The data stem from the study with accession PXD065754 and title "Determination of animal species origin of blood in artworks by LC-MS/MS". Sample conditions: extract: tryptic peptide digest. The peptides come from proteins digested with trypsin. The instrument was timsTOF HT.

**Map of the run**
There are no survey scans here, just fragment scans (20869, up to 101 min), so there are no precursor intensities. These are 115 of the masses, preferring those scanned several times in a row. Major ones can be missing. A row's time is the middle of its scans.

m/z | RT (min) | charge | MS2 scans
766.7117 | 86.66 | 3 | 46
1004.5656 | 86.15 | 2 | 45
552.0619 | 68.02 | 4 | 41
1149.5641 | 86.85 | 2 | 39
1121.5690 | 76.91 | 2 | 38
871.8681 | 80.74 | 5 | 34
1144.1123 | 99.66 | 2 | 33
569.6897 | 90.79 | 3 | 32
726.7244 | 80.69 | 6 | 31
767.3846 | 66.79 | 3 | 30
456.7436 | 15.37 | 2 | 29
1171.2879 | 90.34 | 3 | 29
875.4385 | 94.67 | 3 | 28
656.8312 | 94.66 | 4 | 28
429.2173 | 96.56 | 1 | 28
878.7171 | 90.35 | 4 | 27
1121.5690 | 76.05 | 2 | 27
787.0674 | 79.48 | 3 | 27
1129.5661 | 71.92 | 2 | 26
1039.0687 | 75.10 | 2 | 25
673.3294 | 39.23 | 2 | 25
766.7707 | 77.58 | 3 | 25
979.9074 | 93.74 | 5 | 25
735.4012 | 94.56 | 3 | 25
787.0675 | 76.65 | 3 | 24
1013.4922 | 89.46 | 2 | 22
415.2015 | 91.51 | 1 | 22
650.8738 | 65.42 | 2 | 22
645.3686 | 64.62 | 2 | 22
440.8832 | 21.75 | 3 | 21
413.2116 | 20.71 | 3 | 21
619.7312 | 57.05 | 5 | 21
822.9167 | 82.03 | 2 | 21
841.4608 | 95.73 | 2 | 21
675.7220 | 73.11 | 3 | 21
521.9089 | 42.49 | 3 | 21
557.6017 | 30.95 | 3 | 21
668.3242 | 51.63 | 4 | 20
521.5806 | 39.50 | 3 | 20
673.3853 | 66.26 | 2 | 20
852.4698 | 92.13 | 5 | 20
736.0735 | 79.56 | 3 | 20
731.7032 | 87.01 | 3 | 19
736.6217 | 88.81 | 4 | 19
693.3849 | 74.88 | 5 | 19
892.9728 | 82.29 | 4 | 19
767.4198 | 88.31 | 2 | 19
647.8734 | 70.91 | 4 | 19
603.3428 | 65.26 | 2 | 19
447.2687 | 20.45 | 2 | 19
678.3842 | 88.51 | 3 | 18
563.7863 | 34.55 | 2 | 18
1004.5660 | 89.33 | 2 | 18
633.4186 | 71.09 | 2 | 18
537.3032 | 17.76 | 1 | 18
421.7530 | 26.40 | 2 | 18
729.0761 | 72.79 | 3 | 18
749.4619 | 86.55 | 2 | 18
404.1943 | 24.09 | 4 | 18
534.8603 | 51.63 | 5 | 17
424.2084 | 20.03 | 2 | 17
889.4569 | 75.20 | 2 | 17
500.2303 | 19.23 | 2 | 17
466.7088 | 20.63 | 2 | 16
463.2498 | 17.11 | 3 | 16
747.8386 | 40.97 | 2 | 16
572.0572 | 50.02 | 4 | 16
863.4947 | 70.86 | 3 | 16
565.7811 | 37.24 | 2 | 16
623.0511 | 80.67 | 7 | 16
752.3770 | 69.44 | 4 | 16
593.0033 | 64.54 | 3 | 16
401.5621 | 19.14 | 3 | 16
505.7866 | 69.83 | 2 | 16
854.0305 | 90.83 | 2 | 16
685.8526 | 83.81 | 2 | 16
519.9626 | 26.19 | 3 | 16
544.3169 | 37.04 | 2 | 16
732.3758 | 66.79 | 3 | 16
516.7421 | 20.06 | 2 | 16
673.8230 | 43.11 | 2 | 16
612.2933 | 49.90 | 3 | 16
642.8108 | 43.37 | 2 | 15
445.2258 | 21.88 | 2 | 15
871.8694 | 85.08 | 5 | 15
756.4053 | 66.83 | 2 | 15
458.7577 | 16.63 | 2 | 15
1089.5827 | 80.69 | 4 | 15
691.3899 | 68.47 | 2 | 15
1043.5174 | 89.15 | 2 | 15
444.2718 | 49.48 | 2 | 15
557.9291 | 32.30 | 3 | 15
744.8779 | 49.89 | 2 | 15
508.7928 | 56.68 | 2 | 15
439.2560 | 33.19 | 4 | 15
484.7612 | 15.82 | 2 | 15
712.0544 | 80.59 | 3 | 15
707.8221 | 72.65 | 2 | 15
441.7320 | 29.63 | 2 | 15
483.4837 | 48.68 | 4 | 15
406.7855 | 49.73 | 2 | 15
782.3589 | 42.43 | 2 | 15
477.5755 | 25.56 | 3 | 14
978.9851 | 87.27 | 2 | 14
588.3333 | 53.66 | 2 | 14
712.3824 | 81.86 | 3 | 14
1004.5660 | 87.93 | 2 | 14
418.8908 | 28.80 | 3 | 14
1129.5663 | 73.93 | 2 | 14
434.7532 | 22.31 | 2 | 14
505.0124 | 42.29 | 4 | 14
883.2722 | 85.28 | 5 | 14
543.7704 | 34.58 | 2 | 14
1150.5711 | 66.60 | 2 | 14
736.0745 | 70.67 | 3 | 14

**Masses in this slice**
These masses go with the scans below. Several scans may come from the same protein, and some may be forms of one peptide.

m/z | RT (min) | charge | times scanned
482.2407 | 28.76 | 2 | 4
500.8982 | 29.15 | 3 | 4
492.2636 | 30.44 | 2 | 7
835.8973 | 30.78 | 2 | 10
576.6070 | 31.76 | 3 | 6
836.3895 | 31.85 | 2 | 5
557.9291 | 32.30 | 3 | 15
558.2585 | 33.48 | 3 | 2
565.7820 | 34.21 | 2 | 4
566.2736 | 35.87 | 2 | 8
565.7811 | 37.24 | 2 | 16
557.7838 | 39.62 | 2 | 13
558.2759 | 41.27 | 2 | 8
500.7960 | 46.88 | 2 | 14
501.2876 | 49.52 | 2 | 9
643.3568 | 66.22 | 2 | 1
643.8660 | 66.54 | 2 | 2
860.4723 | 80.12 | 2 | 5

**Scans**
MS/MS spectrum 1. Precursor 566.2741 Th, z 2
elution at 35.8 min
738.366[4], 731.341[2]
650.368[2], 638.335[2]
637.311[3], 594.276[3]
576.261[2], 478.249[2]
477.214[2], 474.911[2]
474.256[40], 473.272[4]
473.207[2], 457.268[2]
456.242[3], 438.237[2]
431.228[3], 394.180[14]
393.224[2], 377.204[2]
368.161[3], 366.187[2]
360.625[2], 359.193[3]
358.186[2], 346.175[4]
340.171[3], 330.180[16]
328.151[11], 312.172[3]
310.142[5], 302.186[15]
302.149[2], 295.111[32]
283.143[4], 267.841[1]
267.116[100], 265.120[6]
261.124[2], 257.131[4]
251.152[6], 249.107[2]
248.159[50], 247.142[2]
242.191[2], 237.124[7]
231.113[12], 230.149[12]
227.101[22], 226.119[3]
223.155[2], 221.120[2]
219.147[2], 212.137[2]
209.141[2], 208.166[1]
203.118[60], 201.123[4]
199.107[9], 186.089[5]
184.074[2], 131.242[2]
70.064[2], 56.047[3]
Identified fragments:
m/z 248.159: y2 +TK
m/z 377.204: y3 +Q[Deamidated]
m/z 474.256: y4 +P
m/z 637.311: y5 +Y
m/z 738.366: y6 +T
m/z 295.111: b2 +M[Oxidation]F
m/z 394.180: b3 +V
m/z 230.149: y2-18
m/z 359.193: y3-18
m/z 456.242: y4-18
m/z 231.113: b2-64
m/z 330.180: b3-64
m/z 431.228: b4-64
m/z 477.214: b4-18
m/z 267.116: a2
m/z 366.187: a3
m/z 199.107: int. PQ[Deamidated]-28
m/z 201.123: int. VT
m/z 219.147: int. FV-28
m/z 227.101: int. PQ[Deamidated]
m/z 237.124: int. TY-28
m/z 247.142: int. FV
m/z 261.124: int. YP
m/z 265.120: int. TY
m/z 310.142: int. PQ[Deamidated]T-18
m/z 328.151: int. PQ[Deamidated]T
m/z 70.064: imm. P
Leading candidate: M[Oxidation]FVTYPQ[Deamidated]TK
Match probability: 0.95
Protein: Hemoglobin alpha D subunit (HBA1, A0A1V0ENH0) (or a close relative)

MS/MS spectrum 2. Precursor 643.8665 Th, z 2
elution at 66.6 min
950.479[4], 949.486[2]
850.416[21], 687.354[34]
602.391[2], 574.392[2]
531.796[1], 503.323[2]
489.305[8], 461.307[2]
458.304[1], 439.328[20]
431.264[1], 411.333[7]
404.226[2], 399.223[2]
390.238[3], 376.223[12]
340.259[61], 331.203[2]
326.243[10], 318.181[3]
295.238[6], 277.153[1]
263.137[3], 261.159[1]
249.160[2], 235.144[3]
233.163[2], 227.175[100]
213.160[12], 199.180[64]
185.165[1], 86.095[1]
Identified fragments:
m/z 404.226: y3 +TQR
m/z 687.354: y5 +PW
m/z 227.175: b2 +LL
m/z 340.259: b3 +I
m/z 439.328: b4 +V
m/z 199.180: a2
m/z 411.333: a4
m/z 185.165: int. IV-28
m/z 213.160: int. IV
m/z 326.243: int. LIV
m/z 86.095: imm. L/I
Leading candidate: LLIVC[Carbamidomethyl]PWTQR with an M+1 precursor
Match probability: 0.70
Protein: Hemoglobin subunit epsilon-2 (HBE2, P06642, Bos taurus) (or a close relative), if the peptide is right

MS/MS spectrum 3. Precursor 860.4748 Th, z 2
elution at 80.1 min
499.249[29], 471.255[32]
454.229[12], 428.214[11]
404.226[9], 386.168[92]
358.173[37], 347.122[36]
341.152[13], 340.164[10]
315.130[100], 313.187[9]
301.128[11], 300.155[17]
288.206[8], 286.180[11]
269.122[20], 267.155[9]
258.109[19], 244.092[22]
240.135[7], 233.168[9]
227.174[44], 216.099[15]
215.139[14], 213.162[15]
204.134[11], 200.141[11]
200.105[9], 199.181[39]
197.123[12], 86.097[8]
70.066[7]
Identified fragments:
m/z 288.206: y2 +LR
m/z 200.105: b3 +AGA
m/z 315.130: b4 +D
m/z 386.168: b5 +A
m/z 499.249: b6 +I
m/z 358.173: a5
m/z 471.255: a6
m/z 244.092: int. GAD
m/z 258.109: int. ADA
m/z 300.155: int. DAI
m/z 70.066: imm. P
m/z 86.097: imm. L/I
Leading candidate: AGADAIITYFAPQLLR
Match probability: 0.90
Protein: Delta-aminolevulinic acid dehydratase (A0A8B9DW30)

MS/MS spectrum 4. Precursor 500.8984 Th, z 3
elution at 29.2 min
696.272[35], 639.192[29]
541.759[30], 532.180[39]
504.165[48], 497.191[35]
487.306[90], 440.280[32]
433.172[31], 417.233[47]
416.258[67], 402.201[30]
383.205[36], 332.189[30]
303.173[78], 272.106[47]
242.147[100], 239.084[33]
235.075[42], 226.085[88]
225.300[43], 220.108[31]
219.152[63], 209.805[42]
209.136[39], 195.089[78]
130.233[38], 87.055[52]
Identified fragments:
m/z 303.173: y2 +QR
m/z 416.258: y3 +L
m/z 487.306: y4 +A
m/z 195.089: b2 +GH
m/z 696.272: b6-18
m/z 87.055: imm. N
Leading candidate: GHQDEFGNEALQR
Match probability: 0.65
Protein: Hemoglobin alpha D subunit (HBA1, A0A1V0ENH0) (or a close relative), if the peptide is right

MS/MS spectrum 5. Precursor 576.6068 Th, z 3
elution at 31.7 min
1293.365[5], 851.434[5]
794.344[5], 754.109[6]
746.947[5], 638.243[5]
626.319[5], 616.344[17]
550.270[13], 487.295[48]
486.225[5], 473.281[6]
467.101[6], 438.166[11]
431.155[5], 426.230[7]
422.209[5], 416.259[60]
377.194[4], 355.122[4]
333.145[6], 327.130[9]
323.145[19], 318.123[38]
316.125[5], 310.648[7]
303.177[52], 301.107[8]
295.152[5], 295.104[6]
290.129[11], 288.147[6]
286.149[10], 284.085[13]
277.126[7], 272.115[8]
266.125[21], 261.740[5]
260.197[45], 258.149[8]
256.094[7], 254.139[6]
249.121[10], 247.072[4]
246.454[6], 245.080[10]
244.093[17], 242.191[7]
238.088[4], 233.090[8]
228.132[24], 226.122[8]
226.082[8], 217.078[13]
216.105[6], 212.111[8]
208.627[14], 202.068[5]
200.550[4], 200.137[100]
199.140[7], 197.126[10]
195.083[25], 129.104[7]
Identified fragments:
m/z 303.177: y2 +QR
m/z 416.259: y3 +L
m/z 487.295: y4 +A
m/z 616.344: y5 +E
m/z 228.132: b2 +[Carbamidomethyl]-VA
m/z 422.209: b4 +GH
m/z 550.270: b5 +Q
m/z 794.344: b7 +DE
m/z 286.149: y2-17
m/z 129.104: a1
m/z 200.137: a2
m/z 244.093: int. QD
m/z 266.125: int. HQ
m/z 323.145: int. GHQ
Leading candidate: [Carbamidomethyl]-VAGHQDEFGNEALQR
Match probability: 0.70
Protein: Hemoglobin alpha D subunit (HBA1, A0A1V0ENH0) (or a close relative), if the peptide is right

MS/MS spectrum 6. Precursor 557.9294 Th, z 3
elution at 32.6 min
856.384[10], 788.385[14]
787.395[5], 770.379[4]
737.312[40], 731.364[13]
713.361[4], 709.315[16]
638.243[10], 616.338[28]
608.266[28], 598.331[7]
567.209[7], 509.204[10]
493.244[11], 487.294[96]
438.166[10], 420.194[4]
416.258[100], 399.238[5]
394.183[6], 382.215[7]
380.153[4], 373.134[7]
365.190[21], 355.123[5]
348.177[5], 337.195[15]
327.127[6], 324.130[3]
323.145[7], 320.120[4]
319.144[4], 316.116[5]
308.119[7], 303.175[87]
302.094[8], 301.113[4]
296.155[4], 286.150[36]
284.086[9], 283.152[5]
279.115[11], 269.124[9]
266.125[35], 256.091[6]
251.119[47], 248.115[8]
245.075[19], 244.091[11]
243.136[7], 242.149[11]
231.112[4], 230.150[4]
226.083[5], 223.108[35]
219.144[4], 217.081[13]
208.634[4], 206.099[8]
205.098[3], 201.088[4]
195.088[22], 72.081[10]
Identified fragments:
m/z 303.175: y2 +QR
m/z 416.258: y3 +L
m/z 208.634: y3^2+
m/z 487.294: y4 +A
m/z 616.338: y5 +E
m/z 731.364: y6 +N[Deamidated]
m/z 788.385: y7 +G
m/z 365.190: b4
m/z 493.244: b5 +Q
m/z 737.312: b7 +DE
m/z 286.150: y2-17
m/z 598.331: y5-18
m/z 770.379: y7-18
m/z 337.195: a4
m/z 195.088: int. GH
m/z 205.098: int. FG
m/z 217.081: int. DE-28
m/z 242.149: int. LQ
m/z 244.091: int. QD
m/z 245.075: int. DE
m/z 266.125: int. HQ
m/z 284.086: int. GN[Deamidated]E-18
m/z 302.094: int. GN[Deamidated]E
m/z 320.120: int. FGN[Deamidated]
m/z 323.145: int. GHQ
m/z 355.123: int. QDE-18
m/z 373.134: int. QDE
m/z 394.183: int. AGHQ
m/z 72.081: imm. V
Leading candidate: VAGHQDEFGN[Deamidated]EALQR
Match probability: 0.99
Protein: Hemoglobin alpha D subunit (HBA1, A0A1V0ENH0) (or a close relative)

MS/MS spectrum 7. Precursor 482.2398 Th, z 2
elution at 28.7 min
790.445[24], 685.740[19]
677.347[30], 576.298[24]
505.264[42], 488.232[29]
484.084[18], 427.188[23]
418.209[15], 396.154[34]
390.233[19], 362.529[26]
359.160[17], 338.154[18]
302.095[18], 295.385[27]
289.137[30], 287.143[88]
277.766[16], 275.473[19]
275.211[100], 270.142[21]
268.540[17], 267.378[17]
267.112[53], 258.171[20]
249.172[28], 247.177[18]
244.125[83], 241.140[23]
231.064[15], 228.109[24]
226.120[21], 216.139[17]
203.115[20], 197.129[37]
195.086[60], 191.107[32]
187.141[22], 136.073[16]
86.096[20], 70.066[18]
Identified fragments:
m/z 275.211: y2 +KK
m/z 390.233: y3 +D
m/z 505.264: y4 +D
m/z 576.298: y5 +A
m/z 677.347: y6 +T
m/z 790.445: y7 +L
m/z 287.143: b2 +[Acetyl]-ML
m/z 488.232: y4-17
m/z 244.125: y4-18^2+
m/z 86.096: imm. L/I
Leading candidate: [Acetyl]-MLTADDKK
Match probability: 0.90
Protein: a variant or close relative of Hemoglobin alpha D subunit (HBA1, A0A1V0ENH0)

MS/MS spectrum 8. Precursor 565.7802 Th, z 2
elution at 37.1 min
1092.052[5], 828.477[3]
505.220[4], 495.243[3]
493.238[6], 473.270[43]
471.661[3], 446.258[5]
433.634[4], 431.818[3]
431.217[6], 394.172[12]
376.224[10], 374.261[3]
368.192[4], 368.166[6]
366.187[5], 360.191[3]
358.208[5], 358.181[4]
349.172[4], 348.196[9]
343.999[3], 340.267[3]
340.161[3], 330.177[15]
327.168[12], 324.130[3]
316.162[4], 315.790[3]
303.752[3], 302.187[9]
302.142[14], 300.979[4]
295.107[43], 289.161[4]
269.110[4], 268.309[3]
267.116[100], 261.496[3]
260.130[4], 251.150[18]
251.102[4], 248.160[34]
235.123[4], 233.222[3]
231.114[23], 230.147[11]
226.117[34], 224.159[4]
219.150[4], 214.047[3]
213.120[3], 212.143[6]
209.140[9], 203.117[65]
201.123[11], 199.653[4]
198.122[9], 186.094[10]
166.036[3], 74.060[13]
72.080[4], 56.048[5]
Against scan 1, this peptide measures about 0.99 Da lighter. Shared peaks include that scan's b2, b3 and y2. Moved by the same mass: that scan's y3 to 376.224, y4 to 473.270.
Identified fragments:
m/z 248.160: y2 +TK
m/z 376.224: y3 +Q
m/z 473.270: y4 +P
m/z 295.107: b2 +M[Oxidation]F
m/z 394.172: b3 +V
m/z 230.147: y2-18
m/z 358.208: y3-18
m/z 360.191: y6-18^2+
m/z 231.114: b2-64
m/z 267.116: a2
m/z 366.187: a3
m/z 198.122: int. PQ-28
m/z 201.123: int. VT
m/z 226.117: int. PQ
m/z 72.080: imm. V
m/z 74.060: imm. T
Leading candidate: M[Oxidation]FVTYPQTK
Match probability: 0.98
Protein: Hemoglobin alpha D subunit (HBA1, A0A1V0ENH0) (or a close relative)

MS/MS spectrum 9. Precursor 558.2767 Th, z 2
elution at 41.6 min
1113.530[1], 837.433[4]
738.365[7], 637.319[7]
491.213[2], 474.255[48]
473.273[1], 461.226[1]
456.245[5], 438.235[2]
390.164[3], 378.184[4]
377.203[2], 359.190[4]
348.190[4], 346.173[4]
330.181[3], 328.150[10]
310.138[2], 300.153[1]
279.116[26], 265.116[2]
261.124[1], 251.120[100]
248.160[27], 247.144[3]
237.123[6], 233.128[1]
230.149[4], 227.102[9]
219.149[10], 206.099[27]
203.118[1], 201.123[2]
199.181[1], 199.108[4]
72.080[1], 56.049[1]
Against scan 1, this peptide measures about 15.99 Da lighter. The peaks in common include scan 1's y2, y3, y4, y5 and y6. Shifted by that mass: that scan's b2 to 279.116, b3 to 378.184.
Identified fragments:
m/z 248.160: y2 +TK
m/z 377.203: y3 +Q[Deamidated]
m/z 474.255: y4 +P
m/z 637.319: y5 +Y
m/z 738.365: y6 +T
m/z 837.433: y7 +V
m/z 279.116: b2 +MF
m/z 378.184: b3 +V
m/z 230.149: y2-18
m/z 359.190: y3-18
m/z 456.245: y4-18
m/z 461.226: b4-18
m/z 251.120: a2
m/z 199.108: int. PQ[Deamidated]-28
m/z 201.123: int. VT
m/z 219.149: int. FV-28
m/z 227.102: int. PQ[Deamidated]
m/z 233.128: int. YP-28
m/z 237.123: int. TY-28
m/z 247.144: int. FV
m/z 261.124: int. YP
m/z 265.116: int. TY
m/z 310.138: int. PQ[Deamidated]T-18
m/z 328.150: int. PQ[Deamidated]T
m/z 330.181: int. FVT-18
m/z 348.190: int. FVT
m/z 390.164: int. YPQ[Deamidated]
m/z 491.213: int. TYPQ[Deamidated]
m/z 72.080: imm. V
Leading candidate: MFVTYPQ[Deamidated]TK
Match probability: 0.99
Protein: Hemoglobin alpha D subunit (HBA1, A0A1V0ENH0) (or a close relative)

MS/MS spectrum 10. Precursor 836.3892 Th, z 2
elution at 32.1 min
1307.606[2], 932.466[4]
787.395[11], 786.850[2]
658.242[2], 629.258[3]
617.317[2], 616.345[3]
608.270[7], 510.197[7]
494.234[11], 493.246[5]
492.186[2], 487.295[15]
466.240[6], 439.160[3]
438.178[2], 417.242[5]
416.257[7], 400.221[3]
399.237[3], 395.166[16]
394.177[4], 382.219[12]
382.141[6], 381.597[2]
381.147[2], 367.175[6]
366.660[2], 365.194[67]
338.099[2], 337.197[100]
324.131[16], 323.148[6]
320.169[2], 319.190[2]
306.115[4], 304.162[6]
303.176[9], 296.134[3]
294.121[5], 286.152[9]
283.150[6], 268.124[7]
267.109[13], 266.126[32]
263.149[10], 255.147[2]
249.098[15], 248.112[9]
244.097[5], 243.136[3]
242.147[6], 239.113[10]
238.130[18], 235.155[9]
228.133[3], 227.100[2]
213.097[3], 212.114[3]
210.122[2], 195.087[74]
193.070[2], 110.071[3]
The same neutral mass as scan 6, at another charge and at about the same time. A modification may sit on another residue here, which would move the fragments between the two sites. Shared peaks include that scan's b4, y2, y3, y4 and y5.
Identified fragments:
m/z 303.176: y2 +QR
m/z 416.257: y3 +L
m/z 487.295: y4 +A
m/z 616.345: y5 +E
m/z 787.395: y7 +GN
m/z 1307.606: y11
m/z 786.850: y14^2+ +AGH
m/z 228.133: b3 +VAG
m/z 365.194: b4 +H
m/z 494.234: b5 +Q[Deamidated]
m/z 286.152: y2-17
m/z 399.237: y3-17
m/z 210.122: b3-18
m/z 337.197: a4
m/z 466.240: a5
m/z 324.131: int. GHQ[Deamidated]
m/z 395.166: int. AGHQ[Deamidated]
m/z 110.071: imm. H
Leading candidate: VAGHQ[Deamidated]DEFGNEALQR
Match probability: 0.60
Alternative assignments: VAGHQDEFGN[Deamidated]EALQR [0.15]
Same sequence; the site is what is uncertain.
Protein: Hemoglobin alpha D subunit (HBA1, A0A1V0ENH0) (or a close relative), if the peptide is right

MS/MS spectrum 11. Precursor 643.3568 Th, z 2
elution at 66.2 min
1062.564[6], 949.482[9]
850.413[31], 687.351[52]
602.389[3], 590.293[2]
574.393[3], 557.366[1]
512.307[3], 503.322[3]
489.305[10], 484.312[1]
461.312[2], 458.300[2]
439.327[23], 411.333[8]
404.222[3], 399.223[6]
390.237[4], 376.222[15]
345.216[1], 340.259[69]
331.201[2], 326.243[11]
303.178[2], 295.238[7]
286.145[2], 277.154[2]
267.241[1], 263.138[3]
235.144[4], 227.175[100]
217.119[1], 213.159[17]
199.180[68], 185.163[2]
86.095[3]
Identified fragments:
m/z 303.178: y2 +QR
m/z 404.222: y3 +T
m/z 590.293: y4 +W
m/z 687.351: y5 +P
m/z 227.175: b2 +LL
m/z 340.259: b3 +I
m/z 439.327: b4 +V
m/z 199.180: a2
m/z 411.333: a4
m/z 185.163: int. IV-28
m/z 213.159: int. IV
m/z 326.243: int. LIV
m/z 86.095: imm. L/I
Leading candidate: LLIVC[Carbamidomethyl]PWTQR
Match probability: 0.99
Protein: Hemoglobin subunit epsilon-2 (HBE2, P06642, Bos taurus) (or a close relative)

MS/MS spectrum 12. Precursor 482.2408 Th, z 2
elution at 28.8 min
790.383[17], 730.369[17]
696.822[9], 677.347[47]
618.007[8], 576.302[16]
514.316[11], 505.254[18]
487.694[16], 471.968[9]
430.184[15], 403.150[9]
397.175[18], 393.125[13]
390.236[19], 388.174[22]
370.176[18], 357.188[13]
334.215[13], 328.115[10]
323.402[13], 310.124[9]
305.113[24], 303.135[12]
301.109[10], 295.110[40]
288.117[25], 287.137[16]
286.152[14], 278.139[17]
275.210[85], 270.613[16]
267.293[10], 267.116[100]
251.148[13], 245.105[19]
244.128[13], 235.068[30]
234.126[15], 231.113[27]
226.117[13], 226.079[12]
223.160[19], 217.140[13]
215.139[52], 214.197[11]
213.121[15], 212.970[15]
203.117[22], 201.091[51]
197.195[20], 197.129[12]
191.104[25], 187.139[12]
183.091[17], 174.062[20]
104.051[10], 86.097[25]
The same precursor as scan 7 and at about the same time. The peaks in common include that scan's b2, y2, y3, y4, y5 and y6.
Identified fragments:
m/z 275.210: y2 +KK
m/z 390.236: y3 +D
m/z 505.254: y4 +D
m/z 576.302: y5 +A
m/z 677.347: y6 +T
m/z 174.062: b1 +[Acetyl]-M
m/z 287.137: b2 +L
m/z 244.128: y4-18^2+
m/z 370.176: b3-18
m/z 403.150: int. TADD
m/z 86.097: imm. L/I
m/z 104.051: imm. M
Leading candidate: [Acetyl]-MLTADDKK
Match probability: 0.90
Protein: a variant or close relative of Hemoglobin alpha D subunit (HBA1, A0A1V0ENH0)

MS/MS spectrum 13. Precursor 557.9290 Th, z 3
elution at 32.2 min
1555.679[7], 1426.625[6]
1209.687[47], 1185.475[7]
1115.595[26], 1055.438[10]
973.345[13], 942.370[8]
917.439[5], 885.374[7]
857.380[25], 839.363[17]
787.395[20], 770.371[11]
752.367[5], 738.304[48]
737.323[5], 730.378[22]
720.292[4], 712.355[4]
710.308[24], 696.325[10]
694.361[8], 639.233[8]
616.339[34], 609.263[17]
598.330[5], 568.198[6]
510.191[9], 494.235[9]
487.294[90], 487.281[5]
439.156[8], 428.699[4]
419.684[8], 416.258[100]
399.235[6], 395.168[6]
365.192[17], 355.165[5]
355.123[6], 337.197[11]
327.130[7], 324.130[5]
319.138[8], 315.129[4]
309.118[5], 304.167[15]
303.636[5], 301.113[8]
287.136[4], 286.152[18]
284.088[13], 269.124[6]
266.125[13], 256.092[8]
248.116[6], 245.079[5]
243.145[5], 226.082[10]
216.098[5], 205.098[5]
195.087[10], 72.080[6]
Same precursor as scan 6 and at about the same time. A modification may sit on another residue here, which would move the fragments between the two sites. Shared peaks include scan 6's b4, y3, y4 and y5.
Identified fragments:
m/z 416.258: y3 +LQR
m/z 487.294: y4 +A
m/z 616.339: y5 +E
m/z 730.378: y6 +N
m/z 787.395: y7 +G
m/z 365.192: b4
m/z 494.235: b5 +Q[Deamidated]
m/z 609.263: b6 +D
m/z 738.304: b7 +E
m/z 885.374: b8 +F
m/z 1185.475: b11 +GNE
m/z 286.152: y2-17
m/z 399.235: y3-17
m/z 598.330: y5-18
m/z 770.371: y7-17
m/z 917.439: y8-17
m/z 1426.625: y12-18
m/z 1555.679: y14-17
m/z 720.292: b7-18
m/z 337.197: a4
m/z 710.308: a7
m/z 857.380: a8
m/z 195.087: int. GH
m/z 205.098: int. FG
m/z 266.125: int. AGH
m/z 301.113: int. GNE
m/z 315.129: int. NEA
m/z 319.138: int. FGN
m/z 324.130: int. GHQ[Deamidated]
m/z 395.168: int. AGHQ[Deamidated]
m/z 439.156: int. GHQ[Deamidated]D
m/z 72.080: imm. V
Leading candidate: VAGHQ[Deamidated]DEFGNEALQR
Match probability: 0.98
Protein: Hemoglobin alpha D subunit (HBA1, A0A1V0ENH0) (or a close relative)

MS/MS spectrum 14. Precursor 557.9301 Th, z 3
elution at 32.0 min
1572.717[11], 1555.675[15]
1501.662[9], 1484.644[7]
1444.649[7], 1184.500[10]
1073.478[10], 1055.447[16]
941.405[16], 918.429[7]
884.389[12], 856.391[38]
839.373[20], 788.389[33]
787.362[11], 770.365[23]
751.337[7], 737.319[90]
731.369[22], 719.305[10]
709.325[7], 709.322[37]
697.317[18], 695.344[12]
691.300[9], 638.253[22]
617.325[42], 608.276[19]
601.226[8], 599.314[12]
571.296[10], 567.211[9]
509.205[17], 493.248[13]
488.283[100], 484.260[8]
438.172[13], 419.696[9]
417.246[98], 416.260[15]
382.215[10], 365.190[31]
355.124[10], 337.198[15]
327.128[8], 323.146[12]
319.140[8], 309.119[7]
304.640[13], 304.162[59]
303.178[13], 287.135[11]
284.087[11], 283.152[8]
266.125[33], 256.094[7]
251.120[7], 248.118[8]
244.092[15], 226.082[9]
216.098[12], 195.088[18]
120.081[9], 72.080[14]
The same precursor as scan 6. A modification may sit on another residue here, which would move the fragments between the two sites. Recurring here: scan 6's b4, b5, b7, y6 and y7.
Identified fragments:
m/z 304.162: y2 +Q[Deamidated]R
m/z 417.246: y3 +L
m/z 488.283: y4 +A
m/z 617.325: y5 +E
m/z 731.369: y6 +N
m/z 788.389: y7 +G
m/z 1444.649: y12
m/z 1501.662: y13 +G
m/z 751.337: y13^2+
m/z 1572.717: y14 +A
m/z 365.190: b4
m/z 493.248: b5 +Q
m/z 608.276: b6 +D
m/z 304.640: b6^2+
m/z 737.319: b7 +E
m/z 884.389: b8 +F
m/z 941.405: b9 +G
m/z 1055.447: b10 +N
m/z 1184.500: b11 +E
m/z 287.135: y2-17
m/z 599.314: y5-18
m/z 770.365: y7-18
m/z 918.429: y8-17
m/z 1484.644: y13-17
m/z 1555.675: y14-17
m/z 719.305: b7-18
m/z 337.198: a4
m/z 709.325: a7
m/z 856.391: a8
m/z 195.088: int. GH
m/z 216.098: int. QD-28
m/z 244.092: int. QD
m/z 266.125: int. HQ
m/z 319.140: int. FGN
m/z 323.146: int. GHQ
m/z 438.172: int. GHQD
m/z 72.080: imm. V
m/z 120.081: imm. F
Leading candidate: VAGHQDEFGNEALQ[Deamidated]R
Match probability: 0.98
Protein: Hemoglobin alpha D subunit (HBA1, A0A1V0ENH0) (or a close relative)

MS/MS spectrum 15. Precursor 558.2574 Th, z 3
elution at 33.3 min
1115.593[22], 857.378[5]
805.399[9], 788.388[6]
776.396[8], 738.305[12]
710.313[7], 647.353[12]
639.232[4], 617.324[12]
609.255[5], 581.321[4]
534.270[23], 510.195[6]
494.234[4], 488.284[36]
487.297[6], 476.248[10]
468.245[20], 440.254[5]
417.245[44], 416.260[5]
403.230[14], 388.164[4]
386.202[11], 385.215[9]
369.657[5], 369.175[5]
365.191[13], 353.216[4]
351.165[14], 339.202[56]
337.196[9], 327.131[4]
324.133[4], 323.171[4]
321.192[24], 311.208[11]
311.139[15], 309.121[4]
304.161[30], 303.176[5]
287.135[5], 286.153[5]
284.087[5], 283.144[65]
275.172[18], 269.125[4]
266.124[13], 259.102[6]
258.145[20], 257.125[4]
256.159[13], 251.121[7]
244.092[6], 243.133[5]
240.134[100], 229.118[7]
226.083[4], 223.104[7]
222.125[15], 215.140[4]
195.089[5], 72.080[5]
Relative to scan 14, this peptide measures about 0.98 Da heavier. Recurring here: that scan's b4, y2, y3, y4, y5 and y7. Shifted by that mass: scan 14's b5 to 494.234, b6 to 609.255, b7 to 738.305.
Identified fragments:
m/z 304.161: y2 +Q[Deamidated]R
m/z 417.245: y3 +L
m/z 488.284: y4 +A
m/z 617.324: y5 +E
m/z 788.388: y7 +GN
m/z 365.191: b4
m/z 494.234: b5 +Q[Deamidated]
m/z 609.255: b6 +D
m/z 738.305: b7 +E
m/z 369.657: b7^2+
m/z 286.153: y2-18
m/z 287.135: y2-17
m/z 337.196: a4
m/z 710.313: a7
m/z 266.124: int. AGH
m/z 72.080: imm. V
Leading candidate: VAGHQ[Deamidated]DEFGNEALQ[Deamidated]R
Match probability: 0.95
Protein: Hemoglobin alpha D subunit (HBA1, A0A1V0ENH0) (or a close relative)

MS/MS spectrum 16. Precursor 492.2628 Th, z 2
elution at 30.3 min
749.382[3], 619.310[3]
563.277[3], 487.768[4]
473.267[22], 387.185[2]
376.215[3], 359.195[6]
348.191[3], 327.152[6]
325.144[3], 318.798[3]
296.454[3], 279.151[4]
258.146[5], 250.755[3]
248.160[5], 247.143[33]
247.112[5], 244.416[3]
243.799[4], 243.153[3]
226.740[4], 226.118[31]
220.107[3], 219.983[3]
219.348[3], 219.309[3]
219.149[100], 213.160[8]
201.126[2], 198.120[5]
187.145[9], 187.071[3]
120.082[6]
Against scan 8, this peptide measures about 147.03 Da lighter. Recurring here: that scan's y2, y3 and y4. Shifted by that mass: scan 8's b3 to 247.143 (b2 here).
Identified fragments:
m/z 248.160: y2 +TK
m/z 376.215: y3 +Q
m/z 473.267: y4 +P
m/z 247.143: b2 +FV
m/z 348.191: b3 +T
m/z 359.195: y3-17
m/z 619.310: y5-17
m/z 219.149: a2
m/z 226.118: int. PQ
m/z 120.082: imm. F
Leading candidate: FVTYPQTK
Match probability: 0.95
Protein: Hemoglobin alpha D subunit (HBA1, A0A1V0ENH0) (or a close relative)

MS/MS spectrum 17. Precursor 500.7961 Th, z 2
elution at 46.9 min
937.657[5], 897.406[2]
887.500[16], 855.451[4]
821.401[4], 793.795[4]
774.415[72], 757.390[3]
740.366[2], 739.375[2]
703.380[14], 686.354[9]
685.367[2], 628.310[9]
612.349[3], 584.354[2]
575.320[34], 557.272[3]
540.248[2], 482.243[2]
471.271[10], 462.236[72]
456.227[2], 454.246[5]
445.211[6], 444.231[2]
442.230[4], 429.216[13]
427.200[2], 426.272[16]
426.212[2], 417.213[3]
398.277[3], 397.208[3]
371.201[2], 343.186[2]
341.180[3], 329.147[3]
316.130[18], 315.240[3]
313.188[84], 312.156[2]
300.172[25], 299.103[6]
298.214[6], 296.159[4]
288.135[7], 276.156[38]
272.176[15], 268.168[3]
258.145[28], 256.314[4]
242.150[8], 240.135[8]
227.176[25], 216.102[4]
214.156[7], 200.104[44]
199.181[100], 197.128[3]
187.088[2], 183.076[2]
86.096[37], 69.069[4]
Identified fragments:
m/z 276.156: y2 +EK
m/z 462.236: y3 +W
m/z 575.320: y4 +L
m/z 703.380: y5 +Q
m/z 774.415: y6 +A
m/z 887.500: y7 +I
m/z 227.176: b2 +II
m/z 298.214: b3 +A
m/z 426.272: b4 +Q
m/z 258.145: y2-18
m/z 445.211: y3-17
m/z 685.367: y5-18
m/z 686.354: y5-17
m/z 343.186: y5-18^2+
m/z 757.390: y6-17
m/z 199.181: a2
m/z 398.277: a4
m/z 200.104: int. AQ
m/z 214.156: int. QL-28
m/z 242.150: int. QL
m/z 272.176: int. LW-28
m/z 288.135: int. WE-28
m/z 300.172: int. LW
m/z 313.188: int. IAQ
m/z 316.130: int. WE
m/z 429.216: int. LWE
m/z 557.272: int. QLWE
m/z 86.096: imm. L/I
Leading candidate: IIAQLWEK
Match probability: 0.99
Protein: Hemoglobin alpha D subunit (HBA1, A0A1V0ENH0) (or a close relative)

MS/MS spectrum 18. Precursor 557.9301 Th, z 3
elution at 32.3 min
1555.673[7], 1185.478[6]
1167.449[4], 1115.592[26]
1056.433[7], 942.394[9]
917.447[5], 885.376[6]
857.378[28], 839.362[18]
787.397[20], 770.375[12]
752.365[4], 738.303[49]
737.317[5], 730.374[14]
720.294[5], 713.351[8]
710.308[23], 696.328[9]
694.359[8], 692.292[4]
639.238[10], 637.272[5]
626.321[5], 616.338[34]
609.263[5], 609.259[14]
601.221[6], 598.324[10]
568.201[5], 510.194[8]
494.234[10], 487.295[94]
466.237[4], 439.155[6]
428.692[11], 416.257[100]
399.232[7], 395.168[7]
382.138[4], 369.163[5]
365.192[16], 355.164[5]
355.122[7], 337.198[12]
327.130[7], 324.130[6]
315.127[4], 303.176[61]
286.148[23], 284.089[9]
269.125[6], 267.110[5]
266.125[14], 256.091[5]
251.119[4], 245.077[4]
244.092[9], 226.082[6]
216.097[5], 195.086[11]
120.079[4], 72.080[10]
The same precursor as scan 6 and at about the same time. A modification may sit on another residue here, which would move the fragments between the two sites. Shared peaks include scan 6's b4, y2, y3, y4 and y5.
Identified fragments:
m/z 303.176: y2 +QR
m/z 416.257: y3 +L
m/z 487.295: y4 +A
m/z 616.338: y5 +E
m/z 730.374: y6 +N
m/z 787.397: y7 +G
m/z 365.192: b4
m/z 494.234: b5 +Q[Deamidated]
m/z 609.263: b6 +D
m/z 738.303: b7 +E
m/z 885.376: b8 +F
m/z 942.394: b9 +G
m/z 1056.433: b10 +N
m/z 1185.478: b11 +E
m/z 286.148: y2-17
m/z 399.232: y3-17
m/z 598.324: y5-18
m/z 713.351: y6-17
m/z 770.375: y7-17
m/z 917.447: y8-17
m/z 1555.673: y14-17
m/z 720.294: b7-18
m/z 1167.449: b11-18
m/z 337.198: a4
m/z 466.237: a5
m/z 710.308: a7
m/z 857.378: a8
m/z 195.086: int. GH
m/z 216.097: int. NE-28
m/z 226.082: int. NE-18
m/z 244.092: int. NE
m/z 245.077: int. Q[Deamidated]D
m/z 266.125: int. AGH
m/z 267.110: int. HQ[Deamidated]
m/z 315.127: int. NEA
m/z 324.130: int. GHQ[Deamidated]
m/z 395.168: int. AGHQ[Deamidated]
m/z 439.155: int. GHQ[Deamidated]D
m/z 72.080: imm. V
m/z 120.079: imm. F
Leading candidate: VAGHQ[Deamidated]DEFGNEALQR
Match probability: 0.98
Protein: Hemoglobin alpha D subunit (HBA1, A0A1V0ENH0) (or a close relative)

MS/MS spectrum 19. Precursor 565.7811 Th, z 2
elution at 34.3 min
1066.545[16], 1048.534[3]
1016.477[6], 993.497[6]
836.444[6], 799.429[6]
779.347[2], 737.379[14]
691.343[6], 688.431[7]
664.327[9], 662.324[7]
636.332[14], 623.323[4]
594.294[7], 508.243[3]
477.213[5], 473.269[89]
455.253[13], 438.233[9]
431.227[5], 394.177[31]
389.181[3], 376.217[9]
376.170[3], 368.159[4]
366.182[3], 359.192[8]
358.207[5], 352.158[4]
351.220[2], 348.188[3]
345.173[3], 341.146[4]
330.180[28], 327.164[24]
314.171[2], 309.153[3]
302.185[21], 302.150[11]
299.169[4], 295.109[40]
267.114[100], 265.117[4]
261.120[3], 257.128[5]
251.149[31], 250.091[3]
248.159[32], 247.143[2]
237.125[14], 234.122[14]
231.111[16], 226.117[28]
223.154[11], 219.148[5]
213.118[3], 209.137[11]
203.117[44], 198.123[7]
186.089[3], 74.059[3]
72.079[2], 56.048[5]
The same precursor as scan 8, but 3 min earlier. The peaks in common include scan 8's b2, b3, y2, y3 and y4.
Identified fragments:
m/z 248.159: y2 +TK
m/z 376.217: y3 +Q
m/z 473.269: y4 +P
m/z 636.332: y5 +Y
m/z 737.379: y6 +T
m/z 836.444: y7 +V
m/z 295.109: b2 +M[Oxidation]F
m/z 394.177: b3 +V
m/z 358.207: y3-18
m/z 359.192: y3-17
m/z 231.111: b2-64
m/z 330.180: b3-64
m/z 376.170: b3-18
m/z 431.227: b4-64
m/z 477.213: b4-18
m/z 691.343: b6-64
m/z 267.114: a2
m/z 366.182: a3
m/z 198.123: int. PQ-28
m/z 219.148: int. FV-28
m/z 226.117: int. PQ
m/z 247.143: int. FV
m/z 261.120: int. YP
m/z 265.117: int. TY
m/z 309.153: int. PQT-18
m/z 327.164: int. PQT
m/z 348.188: int. FVT
m/z 389.181: int. YPQ
m/z 72.079: imm. V
m/z 74.059: imm. T
Leading candidate: M[Oxidation]FVTYPQTK
Match probability: 0.99
Protein: Hemoglobin alpha D subunit (HBA1, A0A1V0ENH0) (or a close relative)

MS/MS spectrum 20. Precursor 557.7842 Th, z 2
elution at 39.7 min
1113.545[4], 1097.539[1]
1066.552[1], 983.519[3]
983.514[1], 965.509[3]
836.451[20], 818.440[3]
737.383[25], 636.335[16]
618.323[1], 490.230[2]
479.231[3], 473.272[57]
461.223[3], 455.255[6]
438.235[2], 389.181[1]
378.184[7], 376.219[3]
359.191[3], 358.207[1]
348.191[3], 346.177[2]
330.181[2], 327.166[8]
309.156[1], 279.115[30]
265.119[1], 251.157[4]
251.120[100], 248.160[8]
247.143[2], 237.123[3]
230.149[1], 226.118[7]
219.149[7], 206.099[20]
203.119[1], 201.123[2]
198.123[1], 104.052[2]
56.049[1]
Compared with scan 9, the neutral mass is about 0.98 Da lighter. Recurring here: scan 9's b2, b3 and y2. Shifted by that mass: scan 9's y3 to 376.219, y4 to 473.272, y5 to 636.335, y6 to 737.383, y7 to 836.451.
Identified fragments:
m/z 248.160: y2 +TK
m/z 376.219: y3 +Q
m/z 473.272: y4 +P
m/z 636.335: y5 +Y
m/z 737.383: y6 +T
m/z 836.451: y7 +V
m/z 983.519: y8 +F
m/z 279.115: b2 +MF
m/z 378.184: b3 +V
m/z 479.231: b4 +T
m/z 230.149: y2-18
m/z 358.207: y3-18
m/z 359.191: y3-17
m/z 618.323: y5-18
m/z 818.440: y7-18
m/z 965.509: y8-18
m/z 461.223: b4-18
m/z 251.120: a2
m/z 198.123: int. PQ-28
m/z 201.123: int. VT
m/z 219.149: int. FV-28
m/z 226.118: int. PQ
m/z 237.123: int. TY-28
m/z 247.143: int. FV
m/z 265.119: int. TY
m/z 309.156: int. PQT-18
m/z 327.166: int. PQT
m/z 330.181: int. FVT-18
m/z 348.191: int. FVT
m/z 389.181: int. YPQ
m/z 490.230: int. TYPQ
m/z 104.052: imm. M
Leading candidate: MFVTYPQTK
Match probability: 0.99
Protein: Hemoglobin alpha D subunit (HBA1, A0A1V0ENH0) (or a close relative)

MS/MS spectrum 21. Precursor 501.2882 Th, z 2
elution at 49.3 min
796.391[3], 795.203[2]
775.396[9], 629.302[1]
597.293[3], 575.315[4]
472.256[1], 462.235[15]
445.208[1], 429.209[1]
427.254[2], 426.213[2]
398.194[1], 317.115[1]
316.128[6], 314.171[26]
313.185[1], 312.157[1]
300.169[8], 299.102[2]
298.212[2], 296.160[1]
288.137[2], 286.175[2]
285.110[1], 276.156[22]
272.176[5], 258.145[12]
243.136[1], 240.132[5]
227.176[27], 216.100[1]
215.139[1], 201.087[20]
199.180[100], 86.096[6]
Against scan 17, this peptide measures about 0.98 Da heavier. Shared peaks include that scan's b2, b3, y2, y3 and y4. Shifted by that mass: scan 17's b4 to 427.254, y6 to 775.396.
Identified fragments:
m/z 276.156: y2 +EK
m/z 462.235: y3 +W
m/z 575.315: y4 +L
m/z 775.396: y6 +AQ[Deamidated]
m/z 227.176: b2 +II
m/z 298.212: b3 +A
m/z 427.254: b4 +Q[Deamidated]
m/z 258.145: y2-18
m/z 445.208: y3-17
m/z 199.180: a2
m/z 201.087: int. AQ[Deamidated]
m/z 272.176: int. LW-28
m/z 300.169: int. LW
m/z 314.171: int. IAQ[Deamidated]
m/z 316.128: int. WE
m/z 429.209: int. Q[Deamidated]LW
m/z 86.096: imm. L/I
Leading candidate: IIAQ[Deamidated]LWEK
Match probability: 0.98
Protein: Hemoglobin alpha D subunit (HBA1, A0A1V0ENH0) (or a close relative)

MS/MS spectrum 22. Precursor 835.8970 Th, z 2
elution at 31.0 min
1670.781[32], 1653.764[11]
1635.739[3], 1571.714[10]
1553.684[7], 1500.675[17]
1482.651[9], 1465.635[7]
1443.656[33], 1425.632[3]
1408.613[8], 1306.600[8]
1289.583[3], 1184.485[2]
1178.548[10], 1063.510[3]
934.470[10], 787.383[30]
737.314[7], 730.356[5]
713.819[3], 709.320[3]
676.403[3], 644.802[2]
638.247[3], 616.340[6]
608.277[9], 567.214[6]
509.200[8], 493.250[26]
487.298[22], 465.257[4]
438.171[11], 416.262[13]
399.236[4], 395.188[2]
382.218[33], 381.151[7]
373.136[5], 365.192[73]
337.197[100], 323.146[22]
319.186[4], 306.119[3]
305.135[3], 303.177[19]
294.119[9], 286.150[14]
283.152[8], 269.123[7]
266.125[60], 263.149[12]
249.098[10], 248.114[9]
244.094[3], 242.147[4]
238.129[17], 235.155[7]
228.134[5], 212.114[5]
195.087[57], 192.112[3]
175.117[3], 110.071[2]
Compared with scan 13, the neutral mass is about 0.99 Da lighter. Recurring here: that scan's b4, y3, y4 and y5. Moved by the same mass: that scan's b5 to 493.250, b6 to 608.277, b7 to 737.314, b11 to 1184.485.
Identified fragments:
m/z 175.117: y1 +R
m/z 303.177: y2 +Q
m/z 416.262: y3 +L
m/z 487.298: y4 +A
m/z 616.340: y5 +E
m/z 934.470: y8 +FGN
m/z 1063.510: y9 +E
m/z 1178.548: y10 +D
m/z 1306.600: y11 +Q
m/z 1443.656: y12 +H
m/z 1500.675: y13 +G
m/z 1571.714: y14 +A
m/z 228.134: b3 +VAG
m/z 365.192: b4 +H
m/z 493.250: b5 +Q
m/z 608.277: b6 +D
m/z 737.314: b7 +E
m/z 1184.485: b11
m/z 286.150: y2-17
m/z 399.236: y3-17
m/z 1289.583: y11-17
m/z 644.802: y11-18^2+
m/z 1425.632: y12-18
m/z 713.819: y12-17^2+
m/z 1482.651: y13-18
m/z 337.197: a4
m/z 465.257: a5
m/z 709.320: a7
m/z 1670.781: precursor
m/z 266.125: int. AGH
m/z 323.146: int. GHQ
m/z 373.136: int. QDE
m/z 381.151: int. HQD
m/z 438.171: int. GHQD
m/z 110.071: imm. H
Leading candidate: VAGHQDEFGNEALQR
Match probability: 0.99
Protein: Hemoglobin alpha D subunit (HBA1, A0A1V0ENH0) (or a close relative)

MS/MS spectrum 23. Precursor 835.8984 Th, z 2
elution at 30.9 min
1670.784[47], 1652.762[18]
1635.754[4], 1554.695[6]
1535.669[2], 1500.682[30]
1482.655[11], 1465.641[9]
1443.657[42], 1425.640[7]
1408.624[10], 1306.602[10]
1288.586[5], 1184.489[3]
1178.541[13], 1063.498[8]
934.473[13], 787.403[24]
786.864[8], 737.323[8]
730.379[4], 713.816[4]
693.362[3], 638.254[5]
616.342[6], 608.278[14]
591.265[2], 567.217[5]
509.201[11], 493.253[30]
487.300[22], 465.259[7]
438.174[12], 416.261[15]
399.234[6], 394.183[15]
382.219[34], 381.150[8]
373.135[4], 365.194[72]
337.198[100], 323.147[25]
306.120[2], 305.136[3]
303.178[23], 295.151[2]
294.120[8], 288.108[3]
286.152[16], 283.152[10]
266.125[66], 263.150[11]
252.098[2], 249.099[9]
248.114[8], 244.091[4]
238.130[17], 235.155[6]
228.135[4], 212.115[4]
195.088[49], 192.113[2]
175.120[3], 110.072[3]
Same precursor as scan 22 and at about the same time. Recurring here: that scan's y3, y4, y5, y8, y10, y11, y12 and y13.
Identified fragments:
m/z 175.120: y1 +R
m/z 303.178: y2 +Q
m/z 416.261: y3 +L
m/z 487.300: y4 +A
m/z 616.342: y5 +E
m/z 730.379: y6 +N
m/z 787.403: y7 +G
m/z 934.473: y8 +F
m/z 1178.541: y10 +DE
m/z 1306.602: y11 +Q
m/z 1443.657: y12 +H
m/z 1500.682: y13 +G
m/z 228.135: b3 +VAG
m/z 365.194: b4 +H
m/z 493.253: b5 +Q
m/z 608.278: b6 +D
m/z 737.323: b7 +E
m/z 1184.489: b11
m/z 286.152: y2-17
m/z 399.234: y3-17
m/z 1288.586: y11-18
m/z 1425.640: y12-18
m/z 713.816: y12-17^2+
m/z 1482.655: y13-18
m/z 1554.695: y14-17
m/z 337.198: a4
m/z 465.259: a5
m/z 1670.784: precursor
m/z 195.088: int. GH
m/z 238.130: int. HQ-28
m/z 244.091: int. QD
m/z 266.125: int. HQ
m/z 323.147: int. GHQ
m/z 373.135: int. QDE
m/z 381.150: int. HQD
m/z 394.183: int. AGHQ
m/z 438.174: int. GHQD
m/z 110.072: imm. H
Leading candidate: VAGHQDEFGNEALQR
Match probability: 0.99
Protein: Hemoglobin alpha D subunit (HBA1, A0A1V0ENH0) (or a close relative)

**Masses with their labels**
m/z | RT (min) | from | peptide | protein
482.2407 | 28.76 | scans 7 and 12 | [Acetyl]-MLTADDKK | a variant or close relative of HBA1
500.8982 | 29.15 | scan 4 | GHQDEFGNEALQR (uncertain) | HBA1 (or a close relative), if the peptide is right
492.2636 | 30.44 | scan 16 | FVTYPQTK | HBA1 (or a close relative)
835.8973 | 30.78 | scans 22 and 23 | VAGHQDEFGNEALQR | HBA1 (or a close relative)
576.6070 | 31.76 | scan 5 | [Carbamidomethyl]-VAGHQDEFGNEALQR (uncertain) | HBA1 (or a close relative), if the peptide is right
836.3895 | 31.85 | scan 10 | VAGHQ[Deamidated]DEFGNEALQR (uncertain) | HBA1 (or a close relative), if the peptide is right
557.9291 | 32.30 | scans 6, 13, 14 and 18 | VAGHQDEFGN[Deamidated]EALQR | HBA1 (or a close relative)
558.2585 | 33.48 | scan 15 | VAGHQ[Deamidated]DEFGNEALQ[Deamidated]R | HBA1 (or a close relative)
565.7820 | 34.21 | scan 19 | M[Oxidation]FVTYPQTK | HBA1 (or a close relative)
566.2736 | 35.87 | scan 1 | M[Oxidation]FVTYPQ[Deamidated]TK | HBA1 (or a close relative)
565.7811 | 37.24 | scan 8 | M[Oxidation]FVTYPQTK | HBA1 (or a close relative)
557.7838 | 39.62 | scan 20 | MFVTYPQTK | HBA1 (or a close relative)
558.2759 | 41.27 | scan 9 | MFVTYPQ[Deamidated]TK | HBA1 (or a close relative)
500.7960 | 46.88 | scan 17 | IIAQLWEK | HBA1 (or a close relative)
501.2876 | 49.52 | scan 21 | IIAQ[Deamidated]LWEK | HBA1 (or a close relative)
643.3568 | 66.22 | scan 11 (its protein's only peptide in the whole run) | LLIVC[Carbamidomethyl]PWTQR | HBE2 (or a close relative) (rests on one peptide)
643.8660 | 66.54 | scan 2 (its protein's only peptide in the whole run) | LLIVC[Carbamidomethyl]PWTQR with an M+1 precursor (uncertain) | HBE2 (or a close relative), if the peptide is right (rests on one peptide)
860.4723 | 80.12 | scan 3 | AGADAIITYFAPQLLR | Delta-aminolevulinic acid dehydratase (A0A8B9DW30)

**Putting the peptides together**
- Scans 1, 6, 7, 8, 9, 12, 13, 14, 15, 16, 17, 18, 19, 20, 21, 22 and 23: 5 peptides of Hemoglobin alpha D subunit (HBA1, A0A1V0ENH0) or of its close relatives. Scans 4, 5 and 10 may belong here too.